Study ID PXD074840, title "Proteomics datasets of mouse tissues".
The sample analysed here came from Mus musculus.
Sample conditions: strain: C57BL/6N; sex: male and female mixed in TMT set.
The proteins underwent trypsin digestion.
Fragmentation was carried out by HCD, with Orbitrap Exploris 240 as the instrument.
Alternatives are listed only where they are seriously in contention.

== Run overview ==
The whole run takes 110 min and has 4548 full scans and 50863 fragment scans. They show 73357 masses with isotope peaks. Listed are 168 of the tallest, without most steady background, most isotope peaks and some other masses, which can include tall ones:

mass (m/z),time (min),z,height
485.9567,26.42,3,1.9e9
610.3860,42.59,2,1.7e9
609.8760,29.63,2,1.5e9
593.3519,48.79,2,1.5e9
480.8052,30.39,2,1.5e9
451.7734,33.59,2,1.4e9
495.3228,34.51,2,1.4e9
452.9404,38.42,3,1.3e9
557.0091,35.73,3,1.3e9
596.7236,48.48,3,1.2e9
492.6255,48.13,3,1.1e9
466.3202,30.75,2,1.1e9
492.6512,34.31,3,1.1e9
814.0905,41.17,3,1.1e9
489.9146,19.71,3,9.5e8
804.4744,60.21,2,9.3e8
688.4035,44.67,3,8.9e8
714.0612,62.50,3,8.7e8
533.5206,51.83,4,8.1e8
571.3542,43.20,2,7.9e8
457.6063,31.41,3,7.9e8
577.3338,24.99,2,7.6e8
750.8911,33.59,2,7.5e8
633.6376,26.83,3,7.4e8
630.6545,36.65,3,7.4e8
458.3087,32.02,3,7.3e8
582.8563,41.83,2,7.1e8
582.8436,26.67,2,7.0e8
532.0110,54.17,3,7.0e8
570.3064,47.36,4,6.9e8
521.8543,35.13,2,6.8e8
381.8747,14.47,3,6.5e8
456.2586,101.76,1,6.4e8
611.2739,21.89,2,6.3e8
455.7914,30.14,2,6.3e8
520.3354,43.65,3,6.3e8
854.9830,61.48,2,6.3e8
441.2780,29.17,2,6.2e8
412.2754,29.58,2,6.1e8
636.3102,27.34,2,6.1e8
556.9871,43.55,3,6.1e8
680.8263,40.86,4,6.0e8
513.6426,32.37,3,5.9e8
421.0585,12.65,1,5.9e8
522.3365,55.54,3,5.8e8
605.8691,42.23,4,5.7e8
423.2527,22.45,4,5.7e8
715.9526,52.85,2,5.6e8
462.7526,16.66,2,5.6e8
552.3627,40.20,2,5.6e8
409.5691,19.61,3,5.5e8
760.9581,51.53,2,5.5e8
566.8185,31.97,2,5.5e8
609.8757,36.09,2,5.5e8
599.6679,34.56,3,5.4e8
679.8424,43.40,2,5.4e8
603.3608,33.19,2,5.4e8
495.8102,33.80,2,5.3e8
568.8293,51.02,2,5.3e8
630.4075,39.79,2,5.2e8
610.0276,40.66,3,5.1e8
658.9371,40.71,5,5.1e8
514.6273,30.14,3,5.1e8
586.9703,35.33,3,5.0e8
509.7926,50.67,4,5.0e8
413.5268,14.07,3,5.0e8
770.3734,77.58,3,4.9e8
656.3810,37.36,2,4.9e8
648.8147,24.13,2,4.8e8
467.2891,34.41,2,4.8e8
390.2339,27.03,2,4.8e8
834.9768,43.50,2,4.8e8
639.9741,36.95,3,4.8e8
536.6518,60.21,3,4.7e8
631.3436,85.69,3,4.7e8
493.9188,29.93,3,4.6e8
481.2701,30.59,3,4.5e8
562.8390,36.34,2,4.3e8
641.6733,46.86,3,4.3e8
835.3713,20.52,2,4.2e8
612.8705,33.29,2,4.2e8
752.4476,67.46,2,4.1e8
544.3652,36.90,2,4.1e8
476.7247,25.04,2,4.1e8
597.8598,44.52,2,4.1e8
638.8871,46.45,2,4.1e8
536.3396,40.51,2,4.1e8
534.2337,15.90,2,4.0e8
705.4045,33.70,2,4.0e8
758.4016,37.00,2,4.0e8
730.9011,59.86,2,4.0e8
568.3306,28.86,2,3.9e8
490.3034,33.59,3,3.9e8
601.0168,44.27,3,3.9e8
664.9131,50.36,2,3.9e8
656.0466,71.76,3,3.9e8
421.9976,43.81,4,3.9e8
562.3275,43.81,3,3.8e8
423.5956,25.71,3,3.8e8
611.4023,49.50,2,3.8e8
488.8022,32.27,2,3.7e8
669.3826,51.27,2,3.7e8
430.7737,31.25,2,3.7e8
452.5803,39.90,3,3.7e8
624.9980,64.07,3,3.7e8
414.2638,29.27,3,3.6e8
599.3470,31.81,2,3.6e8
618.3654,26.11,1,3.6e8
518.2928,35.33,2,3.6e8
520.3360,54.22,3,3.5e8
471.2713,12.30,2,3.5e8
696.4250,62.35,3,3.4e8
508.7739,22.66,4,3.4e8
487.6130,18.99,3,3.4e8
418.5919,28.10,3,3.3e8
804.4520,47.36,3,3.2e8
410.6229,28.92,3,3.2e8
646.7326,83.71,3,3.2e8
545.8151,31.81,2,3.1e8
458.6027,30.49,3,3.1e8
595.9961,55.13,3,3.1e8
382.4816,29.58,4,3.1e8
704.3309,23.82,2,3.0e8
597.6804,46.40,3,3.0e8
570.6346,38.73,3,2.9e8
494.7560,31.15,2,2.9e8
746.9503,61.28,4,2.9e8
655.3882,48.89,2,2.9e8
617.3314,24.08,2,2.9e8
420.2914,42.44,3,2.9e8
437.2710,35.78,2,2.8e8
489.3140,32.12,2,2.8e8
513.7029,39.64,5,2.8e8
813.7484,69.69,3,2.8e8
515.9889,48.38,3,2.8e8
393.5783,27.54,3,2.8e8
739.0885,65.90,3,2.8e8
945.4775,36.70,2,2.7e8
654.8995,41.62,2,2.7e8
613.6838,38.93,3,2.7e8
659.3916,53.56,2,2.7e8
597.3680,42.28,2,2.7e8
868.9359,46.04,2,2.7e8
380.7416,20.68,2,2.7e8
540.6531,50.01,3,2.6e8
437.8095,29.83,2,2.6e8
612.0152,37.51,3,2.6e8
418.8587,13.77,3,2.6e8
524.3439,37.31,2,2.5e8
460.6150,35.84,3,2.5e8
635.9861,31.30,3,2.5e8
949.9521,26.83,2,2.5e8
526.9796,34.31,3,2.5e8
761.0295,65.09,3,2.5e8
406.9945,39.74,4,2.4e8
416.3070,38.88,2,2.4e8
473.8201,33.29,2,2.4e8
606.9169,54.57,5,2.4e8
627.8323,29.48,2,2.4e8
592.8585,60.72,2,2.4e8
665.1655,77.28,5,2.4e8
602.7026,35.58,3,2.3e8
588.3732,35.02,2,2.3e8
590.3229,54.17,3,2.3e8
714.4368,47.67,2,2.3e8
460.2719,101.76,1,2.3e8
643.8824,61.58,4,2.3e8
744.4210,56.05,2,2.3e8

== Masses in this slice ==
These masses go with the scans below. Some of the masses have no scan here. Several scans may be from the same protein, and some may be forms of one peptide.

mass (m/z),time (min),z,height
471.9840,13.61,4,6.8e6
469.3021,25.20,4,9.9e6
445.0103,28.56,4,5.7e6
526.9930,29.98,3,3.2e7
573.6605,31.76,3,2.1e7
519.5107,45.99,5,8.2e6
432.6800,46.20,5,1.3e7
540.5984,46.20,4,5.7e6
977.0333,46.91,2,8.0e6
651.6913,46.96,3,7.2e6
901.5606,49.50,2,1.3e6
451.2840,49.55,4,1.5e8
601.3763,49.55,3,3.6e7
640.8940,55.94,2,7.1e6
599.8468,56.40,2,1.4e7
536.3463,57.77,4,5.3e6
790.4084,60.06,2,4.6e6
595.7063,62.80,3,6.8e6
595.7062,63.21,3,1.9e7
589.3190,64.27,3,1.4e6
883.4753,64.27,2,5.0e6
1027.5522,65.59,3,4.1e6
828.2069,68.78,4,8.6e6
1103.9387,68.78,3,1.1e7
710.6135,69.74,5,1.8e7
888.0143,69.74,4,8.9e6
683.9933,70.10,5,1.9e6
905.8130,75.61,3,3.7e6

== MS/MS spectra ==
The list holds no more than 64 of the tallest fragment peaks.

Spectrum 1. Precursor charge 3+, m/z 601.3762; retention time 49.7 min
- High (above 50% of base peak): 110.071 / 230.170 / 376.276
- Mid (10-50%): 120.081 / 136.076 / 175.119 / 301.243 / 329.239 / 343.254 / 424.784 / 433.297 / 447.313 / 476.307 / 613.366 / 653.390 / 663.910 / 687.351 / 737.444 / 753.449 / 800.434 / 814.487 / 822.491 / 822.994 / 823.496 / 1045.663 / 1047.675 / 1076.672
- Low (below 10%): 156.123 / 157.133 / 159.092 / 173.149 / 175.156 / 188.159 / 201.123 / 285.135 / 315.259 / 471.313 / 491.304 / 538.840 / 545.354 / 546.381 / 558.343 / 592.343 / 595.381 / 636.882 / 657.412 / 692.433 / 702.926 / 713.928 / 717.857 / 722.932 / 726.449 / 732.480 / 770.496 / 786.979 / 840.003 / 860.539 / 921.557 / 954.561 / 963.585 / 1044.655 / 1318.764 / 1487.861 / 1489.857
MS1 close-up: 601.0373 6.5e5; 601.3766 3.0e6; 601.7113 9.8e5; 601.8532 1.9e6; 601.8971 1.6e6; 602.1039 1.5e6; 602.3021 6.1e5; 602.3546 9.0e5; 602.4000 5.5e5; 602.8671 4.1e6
Putative IDs:
#1 (tmt)-VFHILDK(tmt)DK(tmt) (confident, 99%)
Peak assignments: y1 at 376.276 | y2 at 491.304 | y3++ at 424.784 | y4 at 963.585 | y5 at 1076.672 | y5++ at 538.840 | y6++ at 595.381 | y7++ at 663.910 | y8++ at 737.444 | b1 at 329.239 | b2 at 476.307 | b3 at 613.366 | b4 at 726.449 | b6 at 954.561 | b8++ at 713.928 | a1 at 301.243 | Imm-H at 110.071 | Imm-F at 120.081 | intact tag at 230.170

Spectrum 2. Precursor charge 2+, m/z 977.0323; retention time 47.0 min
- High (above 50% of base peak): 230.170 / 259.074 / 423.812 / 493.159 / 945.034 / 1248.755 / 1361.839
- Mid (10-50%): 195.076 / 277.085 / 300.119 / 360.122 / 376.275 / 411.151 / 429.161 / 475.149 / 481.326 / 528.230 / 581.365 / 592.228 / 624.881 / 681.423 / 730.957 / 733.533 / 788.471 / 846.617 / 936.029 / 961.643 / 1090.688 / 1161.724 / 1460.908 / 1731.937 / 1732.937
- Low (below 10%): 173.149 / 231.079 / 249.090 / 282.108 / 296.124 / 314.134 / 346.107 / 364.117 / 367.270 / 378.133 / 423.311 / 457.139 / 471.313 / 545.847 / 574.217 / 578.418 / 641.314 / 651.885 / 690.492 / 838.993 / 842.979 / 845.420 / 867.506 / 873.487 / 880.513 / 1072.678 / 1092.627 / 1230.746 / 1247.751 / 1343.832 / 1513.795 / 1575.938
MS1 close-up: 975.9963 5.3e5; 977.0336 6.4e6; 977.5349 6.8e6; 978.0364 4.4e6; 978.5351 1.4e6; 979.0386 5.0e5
Putative IDs:
#1 (ac)-SM(ox)TDVLSAEDIK(tmt)K(tmt) (confident, 99%)
Peak assignments: y1 at 376.275 | y2 at 733.533 | y3 at 846.617 | y4 at 961.643 | y5 at 1090.688 | y6 at 1161.724 | y6++ at 581.365 | y7 at 1248.755 | y7++ at 624.881 | y8 at 1361.839 | y8++ at 681.423 | y9 at 1460.908 | y9++ at 730.957 | y10 at 1575.938 | y10++ at 788.471 | y11++ at 838.993 | b2 at 277.085 | b3 at 378.133 | b4 at 493.159 | b5 at 592.228 | y5-H2O at 1072.678 | y7-H2O at 1230.746 | y8-H2O at 1343.832 | b2-H2O at 259.074 | b3-CH4SO at 314.134 | b3-H2O at 360.122 | b4-CH4SO at 429.161 | b4-H2O at 475.149 | b5-CH4SO at 528.230 | b5-H2O at 574.217 | b6-CH4SO at 641.314 | b12-CH4SO at 1513.795 | a2 at 249.090 | precursor-CH4SO++ at 945.034 | M(ox)TD-H2O internal at 346.107 | M(ox)TD internal at 364.117 | intact tag at 230.170

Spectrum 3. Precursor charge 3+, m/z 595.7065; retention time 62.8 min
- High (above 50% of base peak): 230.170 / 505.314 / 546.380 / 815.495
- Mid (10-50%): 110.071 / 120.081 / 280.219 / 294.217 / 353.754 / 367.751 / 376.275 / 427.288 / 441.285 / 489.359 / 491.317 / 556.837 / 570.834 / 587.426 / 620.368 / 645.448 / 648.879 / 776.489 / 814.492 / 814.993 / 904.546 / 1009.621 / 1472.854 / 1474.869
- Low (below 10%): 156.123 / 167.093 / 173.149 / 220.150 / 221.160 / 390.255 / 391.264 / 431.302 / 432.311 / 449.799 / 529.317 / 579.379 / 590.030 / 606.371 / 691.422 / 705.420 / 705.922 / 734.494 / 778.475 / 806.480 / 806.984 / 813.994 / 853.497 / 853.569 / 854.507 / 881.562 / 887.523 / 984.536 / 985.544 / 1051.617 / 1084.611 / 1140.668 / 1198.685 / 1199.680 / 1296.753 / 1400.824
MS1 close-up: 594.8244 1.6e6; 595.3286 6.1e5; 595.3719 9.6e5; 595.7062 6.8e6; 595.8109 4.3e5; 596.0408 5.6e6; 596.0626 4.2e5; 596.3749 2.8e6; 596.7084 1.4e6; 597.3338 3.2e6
Putative IDs:
#1 (tmt)-K(tmt)FFQMVGLK(tmt) (confident, 99%)
Peak assignments: y1 at 376.275 | y2 at 489.359 | y3 at 546.380 | y4 at 645.448 | y5 at 776.489 | y6 at 904.546 | y7 at 1051.617 | y8 at 1198.685 | b1 at 587.426 | b1++ at 294.217 | b2 at 734.494 | b2++ at 367.751 | b3 at 881.562 | b3++ at 441.285 | b4 at 1009.621 | b4++ at 505.314 | b5 at 1140.668 | b5++ at 570.834 | b6++ at 620.368 | b7 at 1296.753 | b7++ at 648.879 | b8++ at 705.420 | y6-NH3 at 887.523 | a3 at 853.569 | precursor-NH3+++ at 590.030 | Imm-F at 120.081 | intact tag at 230.170 | b8++ M+1 at 705.922 | y8 M+1 at 1199.680

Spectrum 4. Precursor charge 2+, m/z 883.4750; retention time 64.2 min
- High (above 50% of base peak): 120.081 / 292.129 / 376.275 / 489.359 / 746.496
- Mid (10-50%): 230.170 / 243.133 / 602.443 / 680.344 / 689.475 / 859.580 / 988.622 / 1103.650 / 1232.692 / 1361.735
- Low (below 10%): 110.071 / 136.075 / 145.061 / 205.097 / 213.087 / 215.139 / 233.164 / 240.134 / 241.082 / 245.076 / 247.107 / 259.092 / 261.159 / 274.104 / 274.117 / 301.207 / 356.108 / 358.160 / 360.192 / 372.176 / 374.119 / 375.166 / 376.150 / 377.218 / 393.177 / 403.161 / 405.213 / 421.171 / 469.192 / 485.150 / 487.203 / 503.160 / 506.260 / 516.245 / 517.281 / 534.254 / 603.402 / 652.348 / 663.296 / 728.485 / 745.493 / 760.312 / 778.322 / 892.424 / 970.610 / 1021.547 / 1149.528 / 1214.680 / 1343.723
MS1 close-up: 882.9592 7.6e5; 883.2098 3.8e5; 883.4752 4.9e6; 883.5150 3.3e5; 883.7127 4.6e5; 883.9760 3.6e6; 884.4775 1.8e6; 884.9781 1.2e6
Putative IDs:
#1 SGFIEEDELGSILK(tmt) (confident, 99%)
Peak assignments: y1 at 376.275 | y2 at 489.359 | y3 at 602.443 | y4 at 689.475 | y5 at 746.496 | y6 at 859.580 | y7 at 988.622 | y8 at 1103.650 | y9 at 1232.692 | y10 at 1361.735 | b2 at 145.061 | b3 at 292.129 | b4 at 405.213 | b5 at 534.254 | b6 at 663.296 | b7 at 778.322 | y5-H2O at 728.485 | y7-H2O at 970.610 | y9-H2O at 1214.680 | y10-H2O at 1343.723 | b3-H2O at 274.117 | b5-H2O at 516.245 | b7-H2O at 760.312 | a4 at 377.218 | a5 at 506.260 | GF internal at 205.097 | IE-CO internal at 215.139 | FI-CO internal at 233.164 | EE-H2O internal at 241.082 | IE internal at 243.133 | ED internal at 245.076 | EE internal at 259.092 | FI internal at 261.159 | EED-H2O internal at 356.108 | DEL internal at 358.160 | IEE internal at 372.176 | EED internal at 374.119 | IEED internal at 487.203 | EEDE internal at 503.160 | Imm-F at 120.081 | intact tag at 230.170

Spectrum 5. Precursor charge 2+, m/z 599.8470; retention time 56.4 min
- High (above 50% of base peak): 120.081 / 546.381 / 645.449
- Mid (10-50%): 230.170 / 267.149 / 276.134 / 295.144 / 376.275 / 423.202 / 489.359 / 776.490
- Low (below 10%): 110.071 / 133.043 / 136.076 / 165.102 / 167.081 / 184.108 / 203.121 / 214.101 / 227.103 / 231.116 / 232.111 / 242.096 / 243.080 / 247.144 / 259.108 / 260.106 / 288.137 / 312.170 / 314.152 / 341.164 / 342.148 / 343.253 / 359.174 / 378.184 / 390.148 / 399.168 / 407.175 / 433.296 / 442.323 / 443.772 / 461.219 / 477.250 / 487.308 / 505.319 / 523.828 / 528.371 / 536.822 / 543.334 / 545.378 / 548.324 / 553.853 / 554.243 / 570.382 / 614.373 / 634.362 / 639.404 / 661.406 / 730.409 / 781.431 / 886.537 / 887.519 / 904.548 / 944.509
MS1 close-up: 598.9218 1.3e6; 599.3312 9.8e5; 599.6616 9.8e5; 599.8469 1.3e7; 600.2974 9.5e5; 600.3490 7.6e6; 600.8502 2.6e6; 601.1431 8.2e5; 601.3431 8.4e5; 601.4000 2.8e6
Compared with scan 3, this peptide measures about 586.42 Da lighter. Shared peaks include that scan's y1, y2, y3, y4, y5 and y6. Moved by the same mass: that scan's b3 to 295.144 (b2 here), b4 to 423.202 (b3 here), b5 to 554.243 (b4 here).
Putative IDs:
#1 FFQMVGLK(tmt) (confident, 99%)
Peak assignments: y1 at 376.275 | y2 at 489.359 | y3 at 546.381 | y4 at 645.449 | y5 at 776.490 | y6 at 904.548 | b2 at 295.144 | b3 at 423.202 | b4 at 554.243 | y3-H2O at 528.371 | y6-NH3 at 887.519 | a2 at 267.149 | MV-CO internal at 203.121 | MV internal at 231.116 | QM-CO internal at 232.111 | QM internal at 260.106 | FQ internal at 276.134 | MVG internal at 288.137 | QMV internal at 359.174 | FQM internal at 407.175 | Imm-F at 120.081 | intact tag at 230.170

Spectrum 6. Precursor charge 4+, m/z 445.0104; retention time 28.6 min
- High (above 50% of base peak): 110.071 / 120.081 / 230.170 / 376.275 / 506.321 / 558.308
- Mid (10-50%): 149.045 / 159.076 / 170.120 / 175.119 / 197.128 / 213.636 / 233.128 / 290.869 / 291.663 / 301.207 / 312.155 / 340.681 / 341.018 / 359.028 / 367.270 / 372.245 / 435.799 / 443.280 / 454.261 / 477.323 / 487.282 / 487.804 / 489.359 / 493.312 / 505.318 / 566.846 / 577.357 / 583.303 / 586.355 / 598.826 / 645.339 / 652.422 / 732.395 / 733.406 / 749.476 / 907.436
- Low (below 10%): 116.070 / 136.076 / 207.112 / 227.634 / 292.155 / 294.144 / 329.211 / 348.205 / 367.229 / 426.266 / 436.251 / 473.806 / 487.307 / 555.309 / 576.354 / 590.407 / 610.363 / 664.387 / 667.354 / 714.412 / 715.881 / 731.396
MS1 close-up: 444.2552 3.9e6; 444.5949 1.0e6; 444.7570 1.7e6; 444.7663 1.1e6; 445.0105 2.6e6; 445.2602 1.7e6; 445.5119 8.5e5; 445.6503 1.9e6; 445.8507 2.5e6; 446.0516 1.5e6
Putative IDs:
#1 (tmt)-AAADSFDHK(tmt)K(tmt) (confident, 99%)
Peak assignments: y1 at 376.275 | y2++ at 367.270 | y3++ at 435.799 | y3+++ at 290.869 | y4++ at 493.312 | y4+++ at 329.211 | y5++ at 566.846 | y6++ at 610.363 | b1 at 301.207 | b2 at 372.245 | b3 at 443.280 | b4 at 558.308 | b5 at 645.339 | b7 at 907.436 | Imm-H at 110.071 | Imm-F at 120.081 | intact tag at 230.170

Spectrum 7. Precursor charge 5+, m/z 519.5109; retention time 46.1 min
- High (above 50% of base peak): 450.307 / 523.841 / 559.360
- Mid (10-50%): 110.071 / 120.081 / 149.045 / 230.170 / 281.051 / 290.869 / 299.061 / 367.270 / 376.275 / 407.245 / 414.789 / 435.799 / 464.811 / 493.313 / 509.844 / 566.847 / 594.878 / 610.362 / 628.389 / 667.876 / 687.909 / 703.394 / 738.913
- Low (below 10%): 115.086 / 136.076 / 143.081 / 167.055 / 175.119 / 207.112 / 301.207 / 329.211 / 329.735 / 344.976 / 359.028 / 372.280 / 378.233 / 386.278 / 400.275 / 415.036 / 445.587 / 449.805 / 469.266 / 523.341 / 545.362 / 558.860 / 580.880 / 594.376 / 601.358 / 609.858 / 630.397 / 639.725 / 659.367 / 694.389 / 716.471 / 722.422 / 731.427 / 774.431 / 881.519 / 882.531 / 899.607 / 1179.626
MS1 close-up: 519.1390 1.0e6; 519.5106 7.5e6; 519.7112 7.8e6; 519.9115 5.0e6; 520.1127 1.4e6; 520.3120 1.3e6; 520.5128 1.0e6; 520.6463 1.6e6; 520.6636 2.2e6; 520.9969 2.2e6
Compared with scan 6, this peptide measures about 816.51 Da heavier. Shared peaks include that scan's y1, y2++, y3++, y3+++, y4++, y4+++, y5++ and y6++.
Putative IDs:
#1 (tmt)-K(tmt)AIGAFAAADSFDHK(tmt)K(tmt) (confident, 99%)
Peak assignments: y1 at 376.275 | y2++ at 367.270 | y3++ at 435.799 | y3+++ at 290.869 | y4++ at 493.313 | y4+++ at 329.211 | y5++ at 566.847 | y5+++ at 378.233 | y6++ at 610.362 | y6+++ at 407.245 | y7++ at 667.876 | y7+++ at 445.587 | y8++ at 703.394 | y8+++ at 469.266 | y9++ at 738.913 | y10++ at 774.431 | b2++ at 329.735 | b3++ at 386.278 | b4++ at 414.789 | b5 at 899.607 | b5++ at 450.307 | b6++ at 523.841 | b7++ at 559.360 | b8++ at 594.878 | b9++ at 630.397 | b10++ at 687.909 | b11++ at 731.427 | y6-H2O++ at 601.358 | y7-NH3++ at 659.367 | y8-H2O++ at 694.389 | b11-H2O++ at 722.422 | AA-CO internal at 115.086 | AA internal at 143.081 | Imm-H at 110.071 | Imm-F at 120.081 | intact tag at 230.170

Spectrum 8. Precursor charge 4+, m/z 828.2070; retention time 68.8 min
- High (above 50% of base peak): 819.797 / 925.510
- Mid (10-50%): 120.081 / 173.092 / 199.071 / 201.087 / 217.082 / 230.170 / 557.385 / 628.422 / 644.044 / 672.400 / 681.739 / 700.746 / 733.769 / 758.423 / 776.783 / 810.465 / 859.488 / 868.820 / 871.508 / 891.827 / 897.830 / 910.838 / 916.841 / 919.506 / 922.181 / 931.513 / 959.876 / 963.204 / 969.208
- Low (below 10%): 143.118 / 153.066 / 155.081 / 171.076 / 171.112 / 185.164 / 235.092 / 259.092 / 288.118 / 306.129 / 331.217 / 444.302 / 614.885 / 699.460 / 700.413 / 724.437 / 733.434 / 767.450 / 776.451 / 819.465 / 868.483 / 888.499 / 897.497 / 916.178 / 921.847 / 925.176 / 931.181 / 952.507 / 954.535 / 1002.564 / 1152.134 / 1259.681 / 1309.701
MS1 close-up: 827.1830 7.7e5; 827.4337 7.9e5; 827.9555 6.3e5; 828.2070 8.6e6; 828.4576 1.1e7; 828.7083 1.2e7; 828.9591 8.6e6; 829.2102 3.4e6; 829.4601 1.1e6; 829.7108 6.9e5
Putative IDs:
#1 (tmt)-TLLAAGDK(tmt)DGDGK(tmt)IGVEEFSTLVAES (confident, 99%)
Peak assignments: y2 at 235.092 | y3 at 306.129 | b1 at 331.217 | b2 at 444.302 | b3 at 557.385 | b4 at 628.422 | b5 at 699.460 | b7 at 871.508 | b8++ at 614.885 | b9++ at 672.400 | b11++ at 758.423 | b13+++ at 644.044 | b14+++ at 681.739 | b15+++ at 700.746 | b16+++ at 733.769 | b17+++ at 776.783 | b18+++ at 819.797 | b19+++ at 868.820 | b20+++ at 897.830 | b21+++ at 931.513 | b22+++ at 969.208 | y2-H2O at 217.082 | y3-H2O at 288.118 | IG-CO internal at 143.118 | IG internal at 171.112 | AE-CO internal at 173.092 | AE internal at 201.087 | EE internal at 259.092 | Imm-F at 120.081 | intact tag at 230.170

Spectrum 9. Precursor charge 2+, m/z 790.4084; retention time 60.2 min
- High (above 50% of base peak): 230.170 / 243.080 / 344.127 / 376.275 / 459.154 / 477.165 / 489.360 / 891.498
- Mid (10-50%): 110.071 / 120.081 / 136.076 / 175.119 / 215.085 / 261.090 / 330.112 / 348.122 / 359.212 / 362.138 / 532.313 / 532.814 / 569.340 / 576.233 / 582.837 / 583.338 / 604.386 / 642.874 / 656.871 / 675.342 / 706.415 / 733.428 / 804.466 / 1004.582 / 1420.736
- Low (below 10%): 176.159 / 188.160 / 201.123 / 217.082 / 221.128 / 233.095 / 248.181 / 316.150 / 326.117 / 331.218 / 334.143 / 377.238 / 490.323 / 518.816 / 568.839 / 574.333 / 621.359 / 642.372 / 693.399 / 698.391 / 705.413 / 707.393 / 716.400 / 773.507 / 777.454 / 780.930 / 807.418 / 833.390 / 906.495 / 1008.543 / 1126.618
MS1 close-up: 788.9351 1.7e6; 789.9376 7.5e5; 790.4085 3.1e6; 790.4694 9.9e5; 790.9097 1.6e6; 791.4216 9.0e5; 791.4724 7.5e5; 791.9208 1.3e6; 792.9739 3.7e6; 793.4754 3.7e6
Putative IDs:
#1 (ac)-SMTDVLSAEDIK(tmt) (confident, 99%)
Peak assignments: y1 at 376.275 | y2 at 489.360 | y3 at 604.386 | y4 at 733.428 | y5 at 804.466 | y6 at 891.498 | y7 at 1004.582 | b2 at 261.090 | b3 at 362.138 | b4 at 477.165 | b5 at 576.233 | y4-NH3 at 716.400 | b2-H2O at 243.080 | b3-H2O at 344.127 | b4-H2O at 459.154 | a2 at 233.095 | a3 at 334.143 | LS internal at 201.123 | TD internal at 217.082 | TDV internal at 316.150 | MTD-H2O internal at 330.112 | MTD internal at 348.122 | intact tag at 230.170

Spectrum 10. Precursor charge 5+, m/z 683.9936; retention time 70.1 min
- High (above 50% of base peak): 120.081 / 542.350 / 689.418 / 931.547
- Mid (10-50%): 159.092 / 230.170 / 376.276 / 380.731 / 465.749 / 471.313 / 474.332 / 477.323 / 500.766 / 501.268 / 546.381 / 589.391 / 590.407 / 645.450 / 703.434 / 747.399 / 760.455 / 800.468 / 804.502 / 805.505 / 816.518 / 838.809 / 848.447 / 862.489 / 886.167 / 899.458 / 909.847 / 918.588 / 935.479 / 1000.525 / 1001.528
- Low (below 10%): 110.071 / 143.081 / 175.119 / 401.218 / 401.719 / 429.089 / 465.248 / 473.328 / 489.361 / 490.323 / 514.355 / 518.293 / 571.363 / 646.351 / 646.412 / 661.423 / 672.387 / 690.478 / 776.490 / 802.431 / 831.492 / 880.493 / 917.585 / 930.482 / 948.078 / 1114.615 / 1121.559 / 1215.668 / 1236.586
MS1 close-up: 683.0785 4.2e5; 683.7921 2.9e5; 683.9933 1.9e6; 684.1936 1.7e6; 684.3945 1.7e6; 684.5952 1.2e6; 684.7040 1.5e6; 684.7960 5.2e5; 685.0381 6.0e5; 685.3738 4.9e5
Compared with scan 3, this peptide measures about 1630.83 Da heavier. Recurring here: that scan's y1, y2, y3, y4 and y5.
Putative IDs:
#1 (tmt)-AIGAFAAADSFDHK(tmt)K(tmt)FFQMVGLK(tmt) (confident, 99%)
Peak assignments: y1 at 376.276 | y2 at 489.361 | y3 at 546.381 | y4 at 645.450 | y5 at 776.490 | y14+++ at 800.468 | y15+++ at 838.809 | y16+++ at 862.489 | y17+++ at 886.167 | y18+++ at 909.847 | b3 at 471.313 | b4 at 542.350 | b5 at 689.418 | b6 at 760.455 | b7 at 831.492 | a4 at 514.355 | a5 at 661.423 | AA internal at 143.081 | MVGL internal at 401.218 | Imm-H at 110.071 | Imm-F at 120.081 | intact tag at 230.170
Probable co-eluting peptide: (tmt)-LFVGGLDWSTTQETLR (3+), giving y1 at 175.119 | b2 at 490.323 | y4 at 518.293 | b3 at 589.391 | y5 at 646.351 | b4 at 646.412 | b5 at 703.434 | y6 at 747.399 | b6 at 816.518 | y7 at 848.447 | b7 at 931.547 | y8 at 935.479 | y9 at 1121.559 | y10 at 1236.586

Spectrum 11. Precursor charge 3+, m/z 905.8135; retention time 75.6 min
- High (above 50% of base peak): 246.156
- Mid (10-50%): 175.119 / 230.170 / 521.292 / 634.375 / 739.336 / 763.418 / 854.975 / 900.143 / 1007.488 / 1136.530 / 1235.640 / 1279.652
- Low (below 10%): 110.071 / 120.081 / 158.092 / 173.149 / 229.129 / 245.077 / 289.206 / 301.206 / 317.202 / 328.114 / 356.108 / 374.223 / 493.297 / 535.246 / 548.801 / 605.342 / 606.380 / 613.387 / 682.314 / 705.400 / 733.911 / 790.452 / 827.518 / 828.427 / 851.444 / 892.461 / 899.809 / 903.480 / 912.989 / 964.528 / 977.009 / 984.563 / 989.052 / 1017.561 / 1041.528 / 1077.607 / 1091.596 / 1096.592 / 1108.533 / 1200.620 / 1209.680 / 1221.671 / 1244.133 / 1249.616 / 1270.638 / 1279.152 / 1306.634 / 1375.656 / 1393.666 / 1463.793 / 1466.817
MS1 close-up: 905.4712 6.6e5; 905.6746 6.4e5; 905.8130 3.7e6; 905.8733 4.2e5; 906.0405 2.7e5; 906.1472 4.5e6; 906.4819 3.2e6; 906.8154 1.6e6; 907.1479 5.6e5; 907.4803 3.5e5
Putative IDs:
#1 (tmt)-SGFIEEDELGSILK(tmt)GFSSDAR (confident, 99%)
Peak assignments: y1 at 175.119 | y2 at 246.156 | y5 at 535.246 | y6 at 682.314 | y7 at 739.336 | y8 at 1096.592 | y8++ at 548.801 | y9 at 1209.680 | y9++ at 605.342 | y11++ at 705.400 | y12 at 1466.817 | y12++ at 733.911 | y13++ at 790.452 | y14++ at 854.975 | y16++ at 977.009 | y17++ at 1041.528 | b1 at 317.202 | b2 at 374.223 | b3 at 521.292 | b4 at 634.375 | b5 at 763.418 | b6 at 892.461 | b7 at 1007.488 | b8 at 1136.530 | b9 at 1249.616 | b10 at 1306.634 | b11 at 1393.666 | b14++ at 989.052 | b15++ at 1017.561 | b19++ at 1235.640 | y1-NH3 at 158.092 | y2-NH3 at 229.129 | y15-H2O++ at 903.480 | b11-H2O at 1375.656 | a1 at 289.206 | a3 at 493.297 | a4 at 606.380 | a8 at 1108.533 | precursor-H2O+++ at 899.809 | precursor-NH3+++ at 900.143 | ED internal at 245.077 | Imm-F at 120.081 | intact tag at 230.170

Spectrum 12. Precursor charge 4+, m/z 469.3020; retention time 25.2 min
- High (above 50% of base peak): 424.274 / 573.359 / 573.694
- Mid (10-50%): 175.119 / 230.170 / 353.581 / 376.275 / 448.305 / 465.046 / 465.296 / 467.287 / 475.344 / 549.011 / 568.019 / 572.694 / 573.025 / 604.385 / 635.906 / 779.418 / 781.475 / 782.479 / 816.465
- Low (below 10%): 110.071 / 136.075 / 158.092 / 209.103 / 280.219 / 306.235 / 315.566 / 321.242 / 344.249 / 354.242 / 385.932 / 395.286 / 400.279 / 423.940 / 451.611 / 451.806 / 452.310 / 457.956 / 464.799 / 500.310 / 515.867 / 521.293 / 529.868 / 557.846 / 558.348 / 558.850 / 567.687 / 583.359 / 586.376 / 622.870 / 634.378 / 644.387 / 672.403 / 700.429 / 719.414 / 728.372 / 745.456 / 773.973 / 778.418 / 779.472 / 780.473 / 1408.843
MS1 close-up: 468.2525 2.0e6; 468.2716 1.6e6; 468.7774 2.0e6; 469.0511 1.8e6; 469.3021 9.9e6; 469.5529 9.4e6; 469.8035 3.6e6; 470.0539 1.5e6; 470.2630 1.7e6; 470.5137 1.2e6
Putative IDs:
#1 (tmt)-K(tmt)K(tmt)NPDEVK(tmt) (confident, 99%)
Peak assignments: y1 at 376.275 | y2 at 475.344 | y3 at 604.385 | y4 at 719.414 | y5 at 816.465 | y7++ at 644.387 | b2+++ at 315.566 | b3++ at 529.868 | b3+++ at 353.581 | b4+++ at 385.932 | b5++ at 635.906 | b5+++ at 424.274 | b6++ at 700.429 | b6+++ at 467.287 | b7+++ at 500.310 | y3-H2O at 586.376 | precursor-H2O++++ at 464.799 | precursor-NH3++++ at 465.046 | intact tag at 230.170 | precursor-NH3++++ M+1 at 465.296

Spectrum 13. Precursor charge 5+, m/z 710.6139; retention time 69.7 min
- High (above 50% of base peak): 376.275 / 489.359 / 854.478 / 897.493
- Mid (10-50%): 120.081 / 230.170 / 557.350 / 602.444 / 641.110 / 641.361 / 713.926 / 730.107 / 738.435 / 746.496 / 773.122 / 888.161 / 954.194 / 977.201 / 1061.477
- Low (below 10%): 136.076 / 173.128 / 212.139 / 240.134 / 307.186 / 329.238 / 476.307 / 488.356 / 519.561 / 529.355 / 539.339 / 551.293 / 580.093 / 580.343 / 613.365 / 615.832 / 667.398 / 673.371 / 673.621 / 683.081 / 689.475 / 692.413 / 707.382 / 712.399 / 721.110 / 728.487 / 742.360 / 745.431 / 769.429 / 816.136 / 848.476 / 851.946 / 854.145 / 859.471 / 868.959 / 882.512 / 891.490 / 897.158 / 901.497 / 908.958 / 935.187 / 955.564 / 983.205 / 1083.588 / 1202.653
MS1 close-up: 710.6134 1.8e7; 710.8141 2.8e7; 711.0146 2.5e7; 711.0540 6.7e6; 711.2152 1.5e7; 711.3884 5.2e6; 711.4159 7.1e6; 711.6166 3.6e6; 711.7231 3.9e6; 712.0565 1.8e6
Compared with scan 1, the neutral mass is about 1746.93 Da heavier. The peaks in common include that scan's b1, b2, b3, b8++ and y1.
Putative IDs:
#1 (tmt)-VFHILDK(tmt)DK(tmt)SGFIEEDELGSILK(tmt) (confident, 99%)
Peak assignments: y1 at 376.275 | y2 at 489.359 | y3 at 602.444 | y4 at 689.475 | y5 at 746.496 | b1 at 329.238 | b2 at 476.307 | b3 at 613.365 | b3++ at 307.186 | b8++ at 713.926 | b12+++ at 692.413 | b13+++ at 730.107 | b14+++ at 773.122 | b15+++ at 816.136 | b16+++ at 854.478 | b17+++ at 897.493 | b18+++ at 935.187 | b19+++ at 954.194 | b20+++ at 983.205 | y5-H2O at 728.487 | Imm-F at 120.081 | intact tag at 230.170
Probable co-eluting peptide: (tmt)-DLVPDLSNFYAQYK(tmt) (3+), giving y2 at 539.339 | b3 at 557.350 | y3 at 667.398 | y4 at 738.435 | b5 at 769.429 | b6 at 882.512 | y5 at 901.497 | b8 at 1083.588

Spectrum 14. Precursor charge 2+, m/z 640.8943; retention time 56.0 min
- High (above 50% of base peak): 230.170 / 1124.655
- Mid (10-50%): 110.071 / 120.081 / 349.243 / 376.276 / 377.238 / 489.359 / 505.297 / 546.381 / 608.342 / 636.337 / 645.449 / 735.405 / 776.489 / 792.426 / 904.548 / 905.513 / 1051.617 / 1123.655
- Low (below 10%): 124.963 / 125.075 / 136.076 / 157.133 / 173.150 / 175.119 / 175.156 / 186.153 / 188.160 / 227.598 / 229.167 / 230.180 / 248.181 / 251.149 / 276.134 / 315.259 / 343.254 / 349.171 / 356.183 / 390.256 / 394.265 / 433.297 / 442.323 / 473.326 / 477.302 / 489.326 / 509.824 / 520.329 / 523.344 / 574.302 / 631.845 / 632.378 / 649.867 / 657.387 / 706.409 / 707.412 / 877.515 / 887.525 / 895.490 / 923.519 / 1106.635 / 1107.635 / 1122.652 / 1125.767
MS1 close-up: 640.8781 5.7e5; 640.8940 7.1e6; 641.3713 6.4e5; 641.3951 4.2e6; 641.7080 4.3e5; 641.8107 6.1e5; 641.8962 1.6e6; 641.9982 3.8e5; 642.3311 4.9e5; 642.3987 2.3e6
Compared with scan 5, the neutral mass is about 82.09 Da heavier. Recurring here: scan 5's y1, y2, y3, y4, y5 and y6. Shifted by that mass: that scan's b2 to 377.238 (b1 here), b3 to 505.297 (b2 here), b4 to 636.337 (b3 here).
Putative IDs:
#1 (tmt)-FQMVGLK(tmt) (confident, 99%)
Peak assignments: y1 at 376.276 | y2 at 489.359 | y3 at 546.381 | y4 at 645.449 | y5 at 776.489 | y6 at 904.548 | b1 at 377.238 | b2 at 505.297 | b3 at 636.337 | b4 at 735.405 | b5 at 792.426 | b6 at 905.513 | y6-NH3 at 887.525 | a1 at 349.243 | a2 at 477.302 | a3 at 608.342 | a4 at 707.412 | a6 at 877.515 | precursor-NH3++ at 632.378 | Imm-F at 120.081 | intact tag at 230.170

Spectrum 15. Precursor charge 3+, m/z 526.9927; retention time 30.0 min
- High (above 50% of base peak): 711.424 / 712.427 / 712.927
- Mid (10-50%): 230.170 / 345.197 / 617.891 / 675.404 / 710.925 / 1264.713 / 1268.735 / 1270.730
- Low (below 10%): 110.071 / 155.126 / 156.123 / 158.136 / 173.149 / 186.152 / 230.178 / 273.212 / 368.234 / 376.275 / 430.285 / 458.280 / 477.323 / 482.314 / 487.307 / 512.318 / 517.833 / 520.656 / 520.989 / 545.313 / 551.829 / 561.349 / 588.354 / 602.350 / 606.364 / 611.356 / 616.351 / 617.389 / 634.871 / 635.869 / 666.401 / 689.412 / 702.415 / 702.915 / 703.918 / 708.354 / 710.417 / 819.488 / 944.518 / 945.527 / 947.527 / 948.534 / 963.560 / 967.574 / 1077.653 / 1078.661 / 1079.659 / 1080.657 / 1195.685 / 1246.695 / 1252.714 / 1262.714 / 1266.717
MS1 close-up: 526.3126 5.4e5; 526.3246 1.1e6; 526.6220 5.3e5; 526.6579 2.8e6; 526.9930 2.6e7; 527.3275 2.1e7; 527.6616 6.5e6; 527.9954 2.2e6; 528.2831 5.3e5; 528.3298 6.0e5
Putative IDs:
#1 (tmt)-DLSAK(tmt)ETK(tmt) (confident, 99%)
Peak assignments: y1 at 376.275 | y2 at 477.323 | y3 at 606.364 | y4++ at 482.314 | y5++ at 517.833 | y6++ at 561.349 | y7++ at 617.891 | b1 at 345.197 | b2 at 458.280 | b3 at 545.313 | b4 at 616.351 | b5++ at 487.307 | b6++ at 551.829 | b7++ at 602.350 | y3-H2O at 588.354 | a2 at 430.285 | precursor-H2O+++ at 520.989 | intact tag at 230.170

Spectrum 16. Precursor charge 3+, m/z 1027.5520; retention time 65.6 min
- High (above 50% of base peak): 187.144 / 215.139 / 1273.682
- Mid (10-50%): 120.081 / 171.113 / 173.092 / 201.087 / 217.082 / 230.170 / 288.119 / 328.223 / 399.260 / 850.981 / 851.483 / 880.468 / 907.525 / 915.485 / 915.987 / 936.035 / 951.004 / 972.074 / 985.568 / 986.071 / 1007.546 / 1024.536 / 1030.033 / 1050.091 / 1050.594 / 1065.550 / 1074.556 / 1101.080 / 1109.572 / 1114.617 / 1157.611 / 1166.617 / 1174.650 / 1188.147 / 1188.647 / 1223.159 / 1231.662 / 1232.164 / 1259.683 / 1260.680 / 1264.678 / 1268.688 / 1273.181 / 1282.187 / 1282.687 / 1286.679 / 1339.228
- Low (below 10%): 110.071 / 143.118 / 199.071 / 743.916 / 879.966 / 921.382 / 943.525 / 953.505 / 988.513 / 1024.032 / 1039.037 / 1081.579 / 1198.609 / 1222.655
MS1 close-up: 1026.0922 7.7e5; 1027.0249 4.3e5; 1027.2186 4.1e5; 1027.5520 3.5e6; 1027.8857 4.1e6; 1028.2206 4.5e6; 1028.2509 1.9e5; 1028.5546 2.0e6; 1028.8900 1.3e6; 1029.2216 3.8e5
Against scan 8, the neutral mass is about 229.16 Da lighter. Moved by the same mass: scan 8's b2 to 215.139, b3 to 328.223, b4 to 399.260.
Putative IDs:
#1 TLLAAGDK(tmt)DGDGK(tmt)IGVEEFSTLVAES (confident, 99%)
Peak assignments: b2 at 215.139 | b3 at 328.223 | b4 at 399.260 | b11 at 1286.679 | b13++ at 850.981 | b14++ at 907.525 | b15++ at 936.035 | b16++ at 985.568 | b17++ at 1050.091 | b19++ at 1188.147 | b20++ at 1231.662 | b21++ at 1282.187 | y2-H2O at 217.082 | y3-H2O at 288.119 | b20-H2O++ at 1222.655 | b20-NH3++ at 1223.159 | b21-H2O++ at 1273.181 | b21-NH3++ at 1273.682 | a2 at 187.144 | IG-CO internal at 143.118 | IG internal at 171.113 | AE-CO internal at 173.092 | AE internal at 201.087 | Imm-F at 120.081 | intact tag at 230.170 | b13++ M+1 at 851.483 | b16++ M+1 at 986.071 | b17++ M+1 at 1050.594 | b19++ M+1 at 1188.647 | b20++ M+1 at 1232.164 | b21++ M+1 at 1282.687

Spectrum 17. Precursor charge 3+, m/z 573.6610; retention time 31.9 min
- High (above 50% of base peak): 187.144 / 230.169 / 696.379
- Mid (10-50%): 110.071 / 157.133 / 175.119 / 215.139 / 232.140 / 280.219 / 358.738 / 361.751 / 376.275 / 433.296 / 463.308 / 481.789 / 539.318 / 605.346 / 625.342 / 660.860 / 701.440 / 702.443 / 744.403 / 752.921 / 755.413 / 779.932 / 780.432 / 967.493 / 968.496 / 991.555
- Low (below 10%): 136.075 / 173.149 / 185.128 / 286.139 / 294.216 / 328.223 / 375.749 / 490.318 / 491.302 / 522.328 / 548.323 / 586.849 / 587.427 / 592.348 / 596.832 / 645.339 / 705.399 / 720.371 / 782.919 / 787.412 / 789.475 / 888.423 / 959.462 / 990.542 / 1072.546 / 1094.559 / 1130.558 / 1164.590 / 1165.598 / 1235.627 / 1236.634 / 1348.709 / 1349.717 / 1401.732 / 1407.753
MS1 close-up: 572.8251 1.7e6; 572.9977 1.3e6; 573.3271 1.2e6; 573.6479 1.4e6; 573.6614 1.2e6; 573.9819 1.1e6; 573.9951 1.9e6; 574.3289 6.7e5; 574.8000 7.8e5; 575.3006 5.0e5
Putative IDs:
#1 TLLAAGDK(tmt)DGDGK(tmt) (confident, 99%)
Peak assignments: y1 at 376.275 | y2 at 433.296 | y3 at 548.323 | y4 at 605.346 | y5 at 720.371 | y6++ at 539.318 | y7++ at 596.832 | y8++ at 625.342 | y9++ at 660.860 | y10++ at 696.379 | y11++ at 752.921 | b2 at 215.139 | b3 at 328.223 | y11-NH3++ at 744.403 | b8-H2O++ at 491.302 | a2 at 187.144 | LA-CO internal at 157.133 | LA internal at 185.128 | GDK(tmt)D internal at 645.339 | intact tag at 230.169

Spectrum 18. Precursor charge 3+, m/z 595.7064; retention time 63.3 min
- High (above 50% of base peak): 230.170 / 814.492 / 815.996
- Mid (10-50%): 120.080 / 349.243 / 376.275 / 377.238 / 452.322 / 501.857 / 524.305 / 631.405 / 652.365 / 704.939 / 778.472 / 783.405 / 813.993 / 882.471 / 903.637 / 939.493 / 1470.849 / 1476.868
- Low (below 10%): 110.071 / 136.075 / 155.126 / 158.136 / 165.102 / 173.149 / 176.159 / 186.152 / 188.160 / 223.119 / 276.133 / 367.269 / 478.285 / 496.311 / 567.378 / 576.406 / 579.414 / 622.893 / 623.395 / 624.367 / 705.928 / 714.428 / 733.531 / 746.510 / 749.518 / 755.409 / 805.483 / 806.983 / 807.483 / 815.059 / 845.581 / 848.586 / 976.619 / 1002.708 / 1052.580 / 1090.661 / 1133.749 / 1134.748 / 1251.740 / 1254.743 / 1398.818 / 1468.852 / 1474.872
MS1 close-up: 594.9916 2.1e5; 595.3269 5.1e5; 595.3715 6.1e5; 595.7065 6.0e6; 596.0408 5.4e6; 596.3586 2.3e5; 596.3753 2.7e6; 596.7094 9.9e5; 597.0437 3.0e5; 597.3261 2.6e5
Putative IDs:
#1 (tmt)-FFQMVGLK(tmt)K(tmt) (confident, 99%)
Peak assignments: y1 at 376.275 | y2 at 733.531 | y2++ at 367.269 | y4 at 903.637 | y4++ at 452.322 | y5 at 1002.708 | y5++ at 501.857 | y6 at 1133.749 | y6++ at 567.378 | y7++ at 631.405 | y8++ at 704.939 | b1 at 377.238 | b2 at 524.305 | b3 at 652.365 | b4 at 783.405 | b5 at 882.471 | b6 at 939.493 | b7 at 1052.580 | y7-NH3++ at 622.893 | a1 at 349.243 | a2 at 496.311 | a3 at 624.367 | a4 at 755.409 | Imm-F at 120.080 | intact tag at 230.170 | y7-NH3++ M+1 at 623.395 | y6 M+1 at 1134.748

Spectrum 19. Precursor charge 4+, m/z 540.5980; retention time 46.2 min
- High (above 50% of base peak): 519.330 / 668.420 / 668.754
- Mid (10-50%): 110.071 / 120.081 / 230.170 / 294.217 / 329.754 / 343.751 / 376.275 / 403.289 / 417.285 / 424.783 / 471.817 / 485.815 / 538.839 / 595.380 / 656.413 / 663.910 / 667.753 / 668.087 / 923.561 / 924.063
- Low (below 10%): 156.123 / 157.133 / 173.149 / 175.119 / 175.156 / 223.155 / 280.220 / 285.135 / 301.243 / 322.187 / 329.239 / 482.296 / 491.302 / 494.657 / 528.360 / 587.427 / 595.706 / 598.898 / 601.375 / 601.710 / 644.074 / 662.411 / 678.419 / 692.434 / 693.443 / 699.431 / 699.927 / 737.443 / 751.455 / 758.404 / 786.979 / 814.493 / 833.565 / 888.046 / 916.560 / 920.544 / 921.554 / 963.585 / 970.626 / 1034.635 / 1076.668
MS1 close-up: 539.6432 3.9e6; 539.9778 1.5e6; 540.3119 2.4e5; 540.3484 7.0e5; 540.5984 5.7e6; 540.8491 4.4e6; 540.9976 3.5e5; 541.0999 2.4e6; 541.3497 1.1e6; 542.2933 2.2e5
Compared with scan 1, the neutral mass is about 357.26 Da heavier. Recurring here: that scan's y2, y3++, y4, y5, y5++, y6++, y7++ and y8++. Moved by the same mass: that scan's b2 to 833.565 (b3 here), b3 to 970.626 (b4 here).
Putative IDs:
#1 (tmt)-K(tmt)VFHILDK(tmt)DK(tmt) (confident, 99%)
Peak assignments: y1 at 376.275 | y2 at 491.302 | y3++ at 424.783 | y4 at 963.585 | y4++ at 482.296 | y5 at 1076.668 | y5++ at 538.839 | y6++ at 595.380 | y7++ at 663.910 | y8++ at 737.443 | y9++ at 786.979 | b1 at 587.427 | b1++ at 294.217 | b2++ at 343.751 | b3 at 833.565 | b3++ at 417.285 | b4 at 970.626 | b4++ at 485.815 | b6++ at 598.898 | b7++ at 656.413 | Imm-H at 110.071 | Imm-F at 120.081 | intact tag at 230.170

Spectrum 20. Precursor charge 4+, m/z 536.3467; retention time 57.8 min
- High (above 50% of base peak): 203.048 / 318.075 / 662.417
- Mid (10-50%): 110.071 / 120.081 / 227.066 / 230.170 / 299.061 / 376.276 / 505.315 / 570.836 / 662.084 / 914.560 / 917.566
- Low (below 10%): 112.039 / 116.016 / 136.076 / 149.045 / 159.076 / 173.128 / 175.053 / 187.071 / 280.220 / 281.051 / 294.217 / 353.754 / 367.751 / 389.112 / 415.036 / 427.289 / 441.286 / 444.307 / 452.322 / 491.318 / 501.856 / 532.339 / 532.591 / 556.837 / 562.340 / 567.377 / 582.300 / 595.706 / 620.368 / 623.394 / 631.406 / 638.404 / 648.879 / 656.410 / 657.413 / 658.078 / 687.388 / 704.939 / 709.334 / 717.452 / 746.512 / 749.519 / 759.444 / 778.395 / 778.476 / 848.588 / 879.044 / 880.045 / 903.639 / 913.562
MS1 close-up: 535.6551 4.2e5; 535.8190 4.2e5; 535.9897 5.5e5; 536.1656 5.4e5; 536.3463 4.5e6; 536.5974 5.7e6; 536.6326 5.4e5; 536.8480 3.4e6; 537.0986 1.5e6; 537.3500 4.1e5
Compared with scan 3, the neutral mass is about 357.26 Da heavier. Shared peaks include that scan's b1++, b2++, b3++, b4++, b5++, b6++, b7++ and y1. Moved by the same mass: scan 3's y3 to 903.639 (y4 here).
Putative IDs:
#1 (tmt)-K(tmt)FFQMVGLK(tmt)K(tmt) (confident, 99%)
Peak assignments: y1 at 376.276 | y4 at 903.639 | y4++ at 452.322 | y5++ at 501.856 | y6++ at 567.377 | y7++ at 631.406 | y8++ at 704.939 | y9++ at 778.476 | b1++ at 294.217 | b2++ at 367.751 | b3++ at 441.286 | b4++ at 505.315 | b5++ at 570.836 | b6++ at 620.368 | b7++ at 648.879 | Imm-F at 120.081 | intact tag at 230.170

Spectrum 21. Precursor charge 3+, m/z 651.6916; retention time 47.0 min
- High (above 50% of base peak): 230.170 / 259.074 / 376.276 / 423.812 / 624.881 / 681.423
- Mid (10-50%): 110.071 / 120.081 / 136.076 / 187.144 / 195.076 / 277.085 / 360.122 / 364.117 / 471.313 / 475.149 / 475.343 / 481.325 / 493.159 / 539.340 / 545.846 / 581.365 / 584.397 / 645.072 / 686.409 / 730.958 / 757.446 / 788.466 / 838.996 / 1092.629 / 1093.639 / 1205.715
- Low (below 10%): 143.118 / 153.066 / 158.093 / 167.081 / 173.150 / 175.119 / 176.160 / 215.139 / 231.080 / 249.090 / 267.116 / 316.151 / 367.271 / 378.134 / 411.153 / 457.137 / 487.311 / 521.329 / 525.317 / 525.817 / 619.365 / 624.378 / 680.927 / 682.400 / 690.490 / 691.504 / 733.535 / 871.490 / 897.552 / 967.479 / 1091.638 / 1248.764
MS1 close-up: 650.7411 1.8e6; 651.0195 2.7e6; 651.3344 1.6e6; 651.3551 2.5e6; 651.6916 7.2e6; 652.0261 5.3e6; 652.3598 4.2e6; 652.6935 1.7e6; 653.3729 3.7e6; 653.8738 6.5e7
The same neutral mass as scan 2, at another charge and at about the same time. Recurring here: that scan's y2, y6++, y7, y7++, y8++, y9++, y10++ and y11++.
Putative IDs:
#1 (ac)-SM(ox)TDVLSAEDIK(tmt)K(tmt) (confident, 99%)
Peak assignments: y1 at 376.276 | y2 at 733.535 | y2++ at 367.271 | y3++ at 423.812 | y4++ at 481.325 | y5++ at 545.846 | y6++ at 581.365 | y7 at 1248.764 | y7++ at 624.881 | y8++ at 681.423 | y9++ at 730.958 | y10++ at 788.466 | y11++ at 838.996 | b2 at 277.085 | b3 at 378.134 | b4 at 493.159 | b2-H2O at 259.074 | b3-H2O at 360.122 | b4-H2O at 475.149 | a2 at 249.090 | TDV internal at 316.151 | M(ox)TD internal at 364.117 | intact tag at 230.170

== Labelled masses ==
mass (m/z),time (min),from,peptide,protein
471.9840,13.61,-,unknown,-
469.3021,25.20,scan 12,(tmt)-K(tmt)K(tmt)NPDEVK(tmt),Pvalb
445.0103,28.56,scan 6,(tmt)-AAADSFDHK(tmt)K(tmt),Pvalb
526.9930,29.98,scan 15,(tmt)-DLSAK(tmt)ETK(tmt),Pvalb
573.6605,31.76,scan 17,TLLAAGDK(tmt)DGDGK(tmt),Pvalb
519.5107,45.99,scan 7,(tmt)-K(tmt)AIGAFAAADSFDHK(tmt)K(tmt),Pvalb
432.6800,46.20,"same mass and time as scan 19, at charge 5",(tmt)-K(tmt)VFHILDK(tmt)DK(tmt),Pvalb
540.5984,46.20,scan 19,(tmt)-K(tmt)VFHILDK(tmt)DK(tmt),Pvalb
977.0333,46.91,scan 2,(ac)-SM(ox)TDVLSAEDIK(tmt)K(tmt),Pvalb
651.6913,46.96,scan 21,(ac)-SM(ox)TDVLSAEDIK(tmt)K(tmt),Pvalb
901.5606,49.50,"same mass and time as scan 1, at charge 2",(tmt)-VFHILDK(tmt)DK(tmt),Pvalb
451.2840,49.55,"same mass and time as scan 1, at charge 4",(tmt)-VFHILDK(tmt)DK(tmt),Pvalb
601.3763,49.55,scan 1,(tmt)-VFHILDK(tmt)DK(tmt),Pvalb
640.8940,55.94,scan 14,(tmt)-FQMVGLK(tmt),Pvalb
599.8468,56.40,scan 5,FFQMVGLK(tmt),Pvalb
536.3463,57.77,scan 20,(tmt)-K(tmt)FFQMVGLK(tmt)K(tmt),Pvalb
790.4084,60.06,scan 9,(ac)-SMTDVLSAEDIK(tmt),Pvalb
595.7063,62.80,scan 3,(tmt)-K(tmt)FFQMVGLK(tmt),Pvalb
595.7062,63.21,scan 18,(tmt)-FFQMVGLK(tmt)K(tmt),Pvalb
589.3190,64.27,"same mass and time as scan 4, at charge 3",SGFIEEDELGSILK(tmt),Pvalb
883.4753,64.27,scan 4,SGFIEEDELGSILK(tmt),Pvalb
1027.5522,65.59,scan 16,TLLAAGDK(tmt)DGDGK(tmt)IGVEEFSTLVAES,Pvalb
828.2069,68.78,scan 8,(tmt)-TLLAAGDK(tmt)DGDGK(tmt)IGVEEFSTLVAES,Pvalb
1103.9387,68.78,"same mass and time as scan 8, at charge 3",(tmt)-TLLAAGDK(tmt)DGDGK(tmt)IGVEEFSTLVAES,Pvalb
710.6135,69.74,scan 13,(tmt)-VFHILDK(tmt)DK(tmt)SGFIEEDELGSILK(tmt),Pvalb
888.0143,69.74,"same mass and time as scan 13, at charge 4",(tmt)-VFHILDK(tmt)DK(tmt)SGFIEEDELGSILK(tmt),Pvalb
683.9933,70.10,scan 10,(tmt)-AIGAFAAADSFDHK(tmt)K(tmt)FFQMVGLK(tmt),Pvalb
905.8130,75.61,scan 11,(tmt)-SGFIEEDELGSILK(tmt)GFSSDAR,Pvalb

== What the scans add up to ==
- Scans 1, 2, 3, 4, 5, 6, 7, 8, 9, 10, 11, 12, 13, 14, 15, 16, 17, 18, 19, 20 and 21: 19 peptides of Parvalbumin alpha (Pvalb, P32848). These scans cover residues 2-110 of its 110 residues.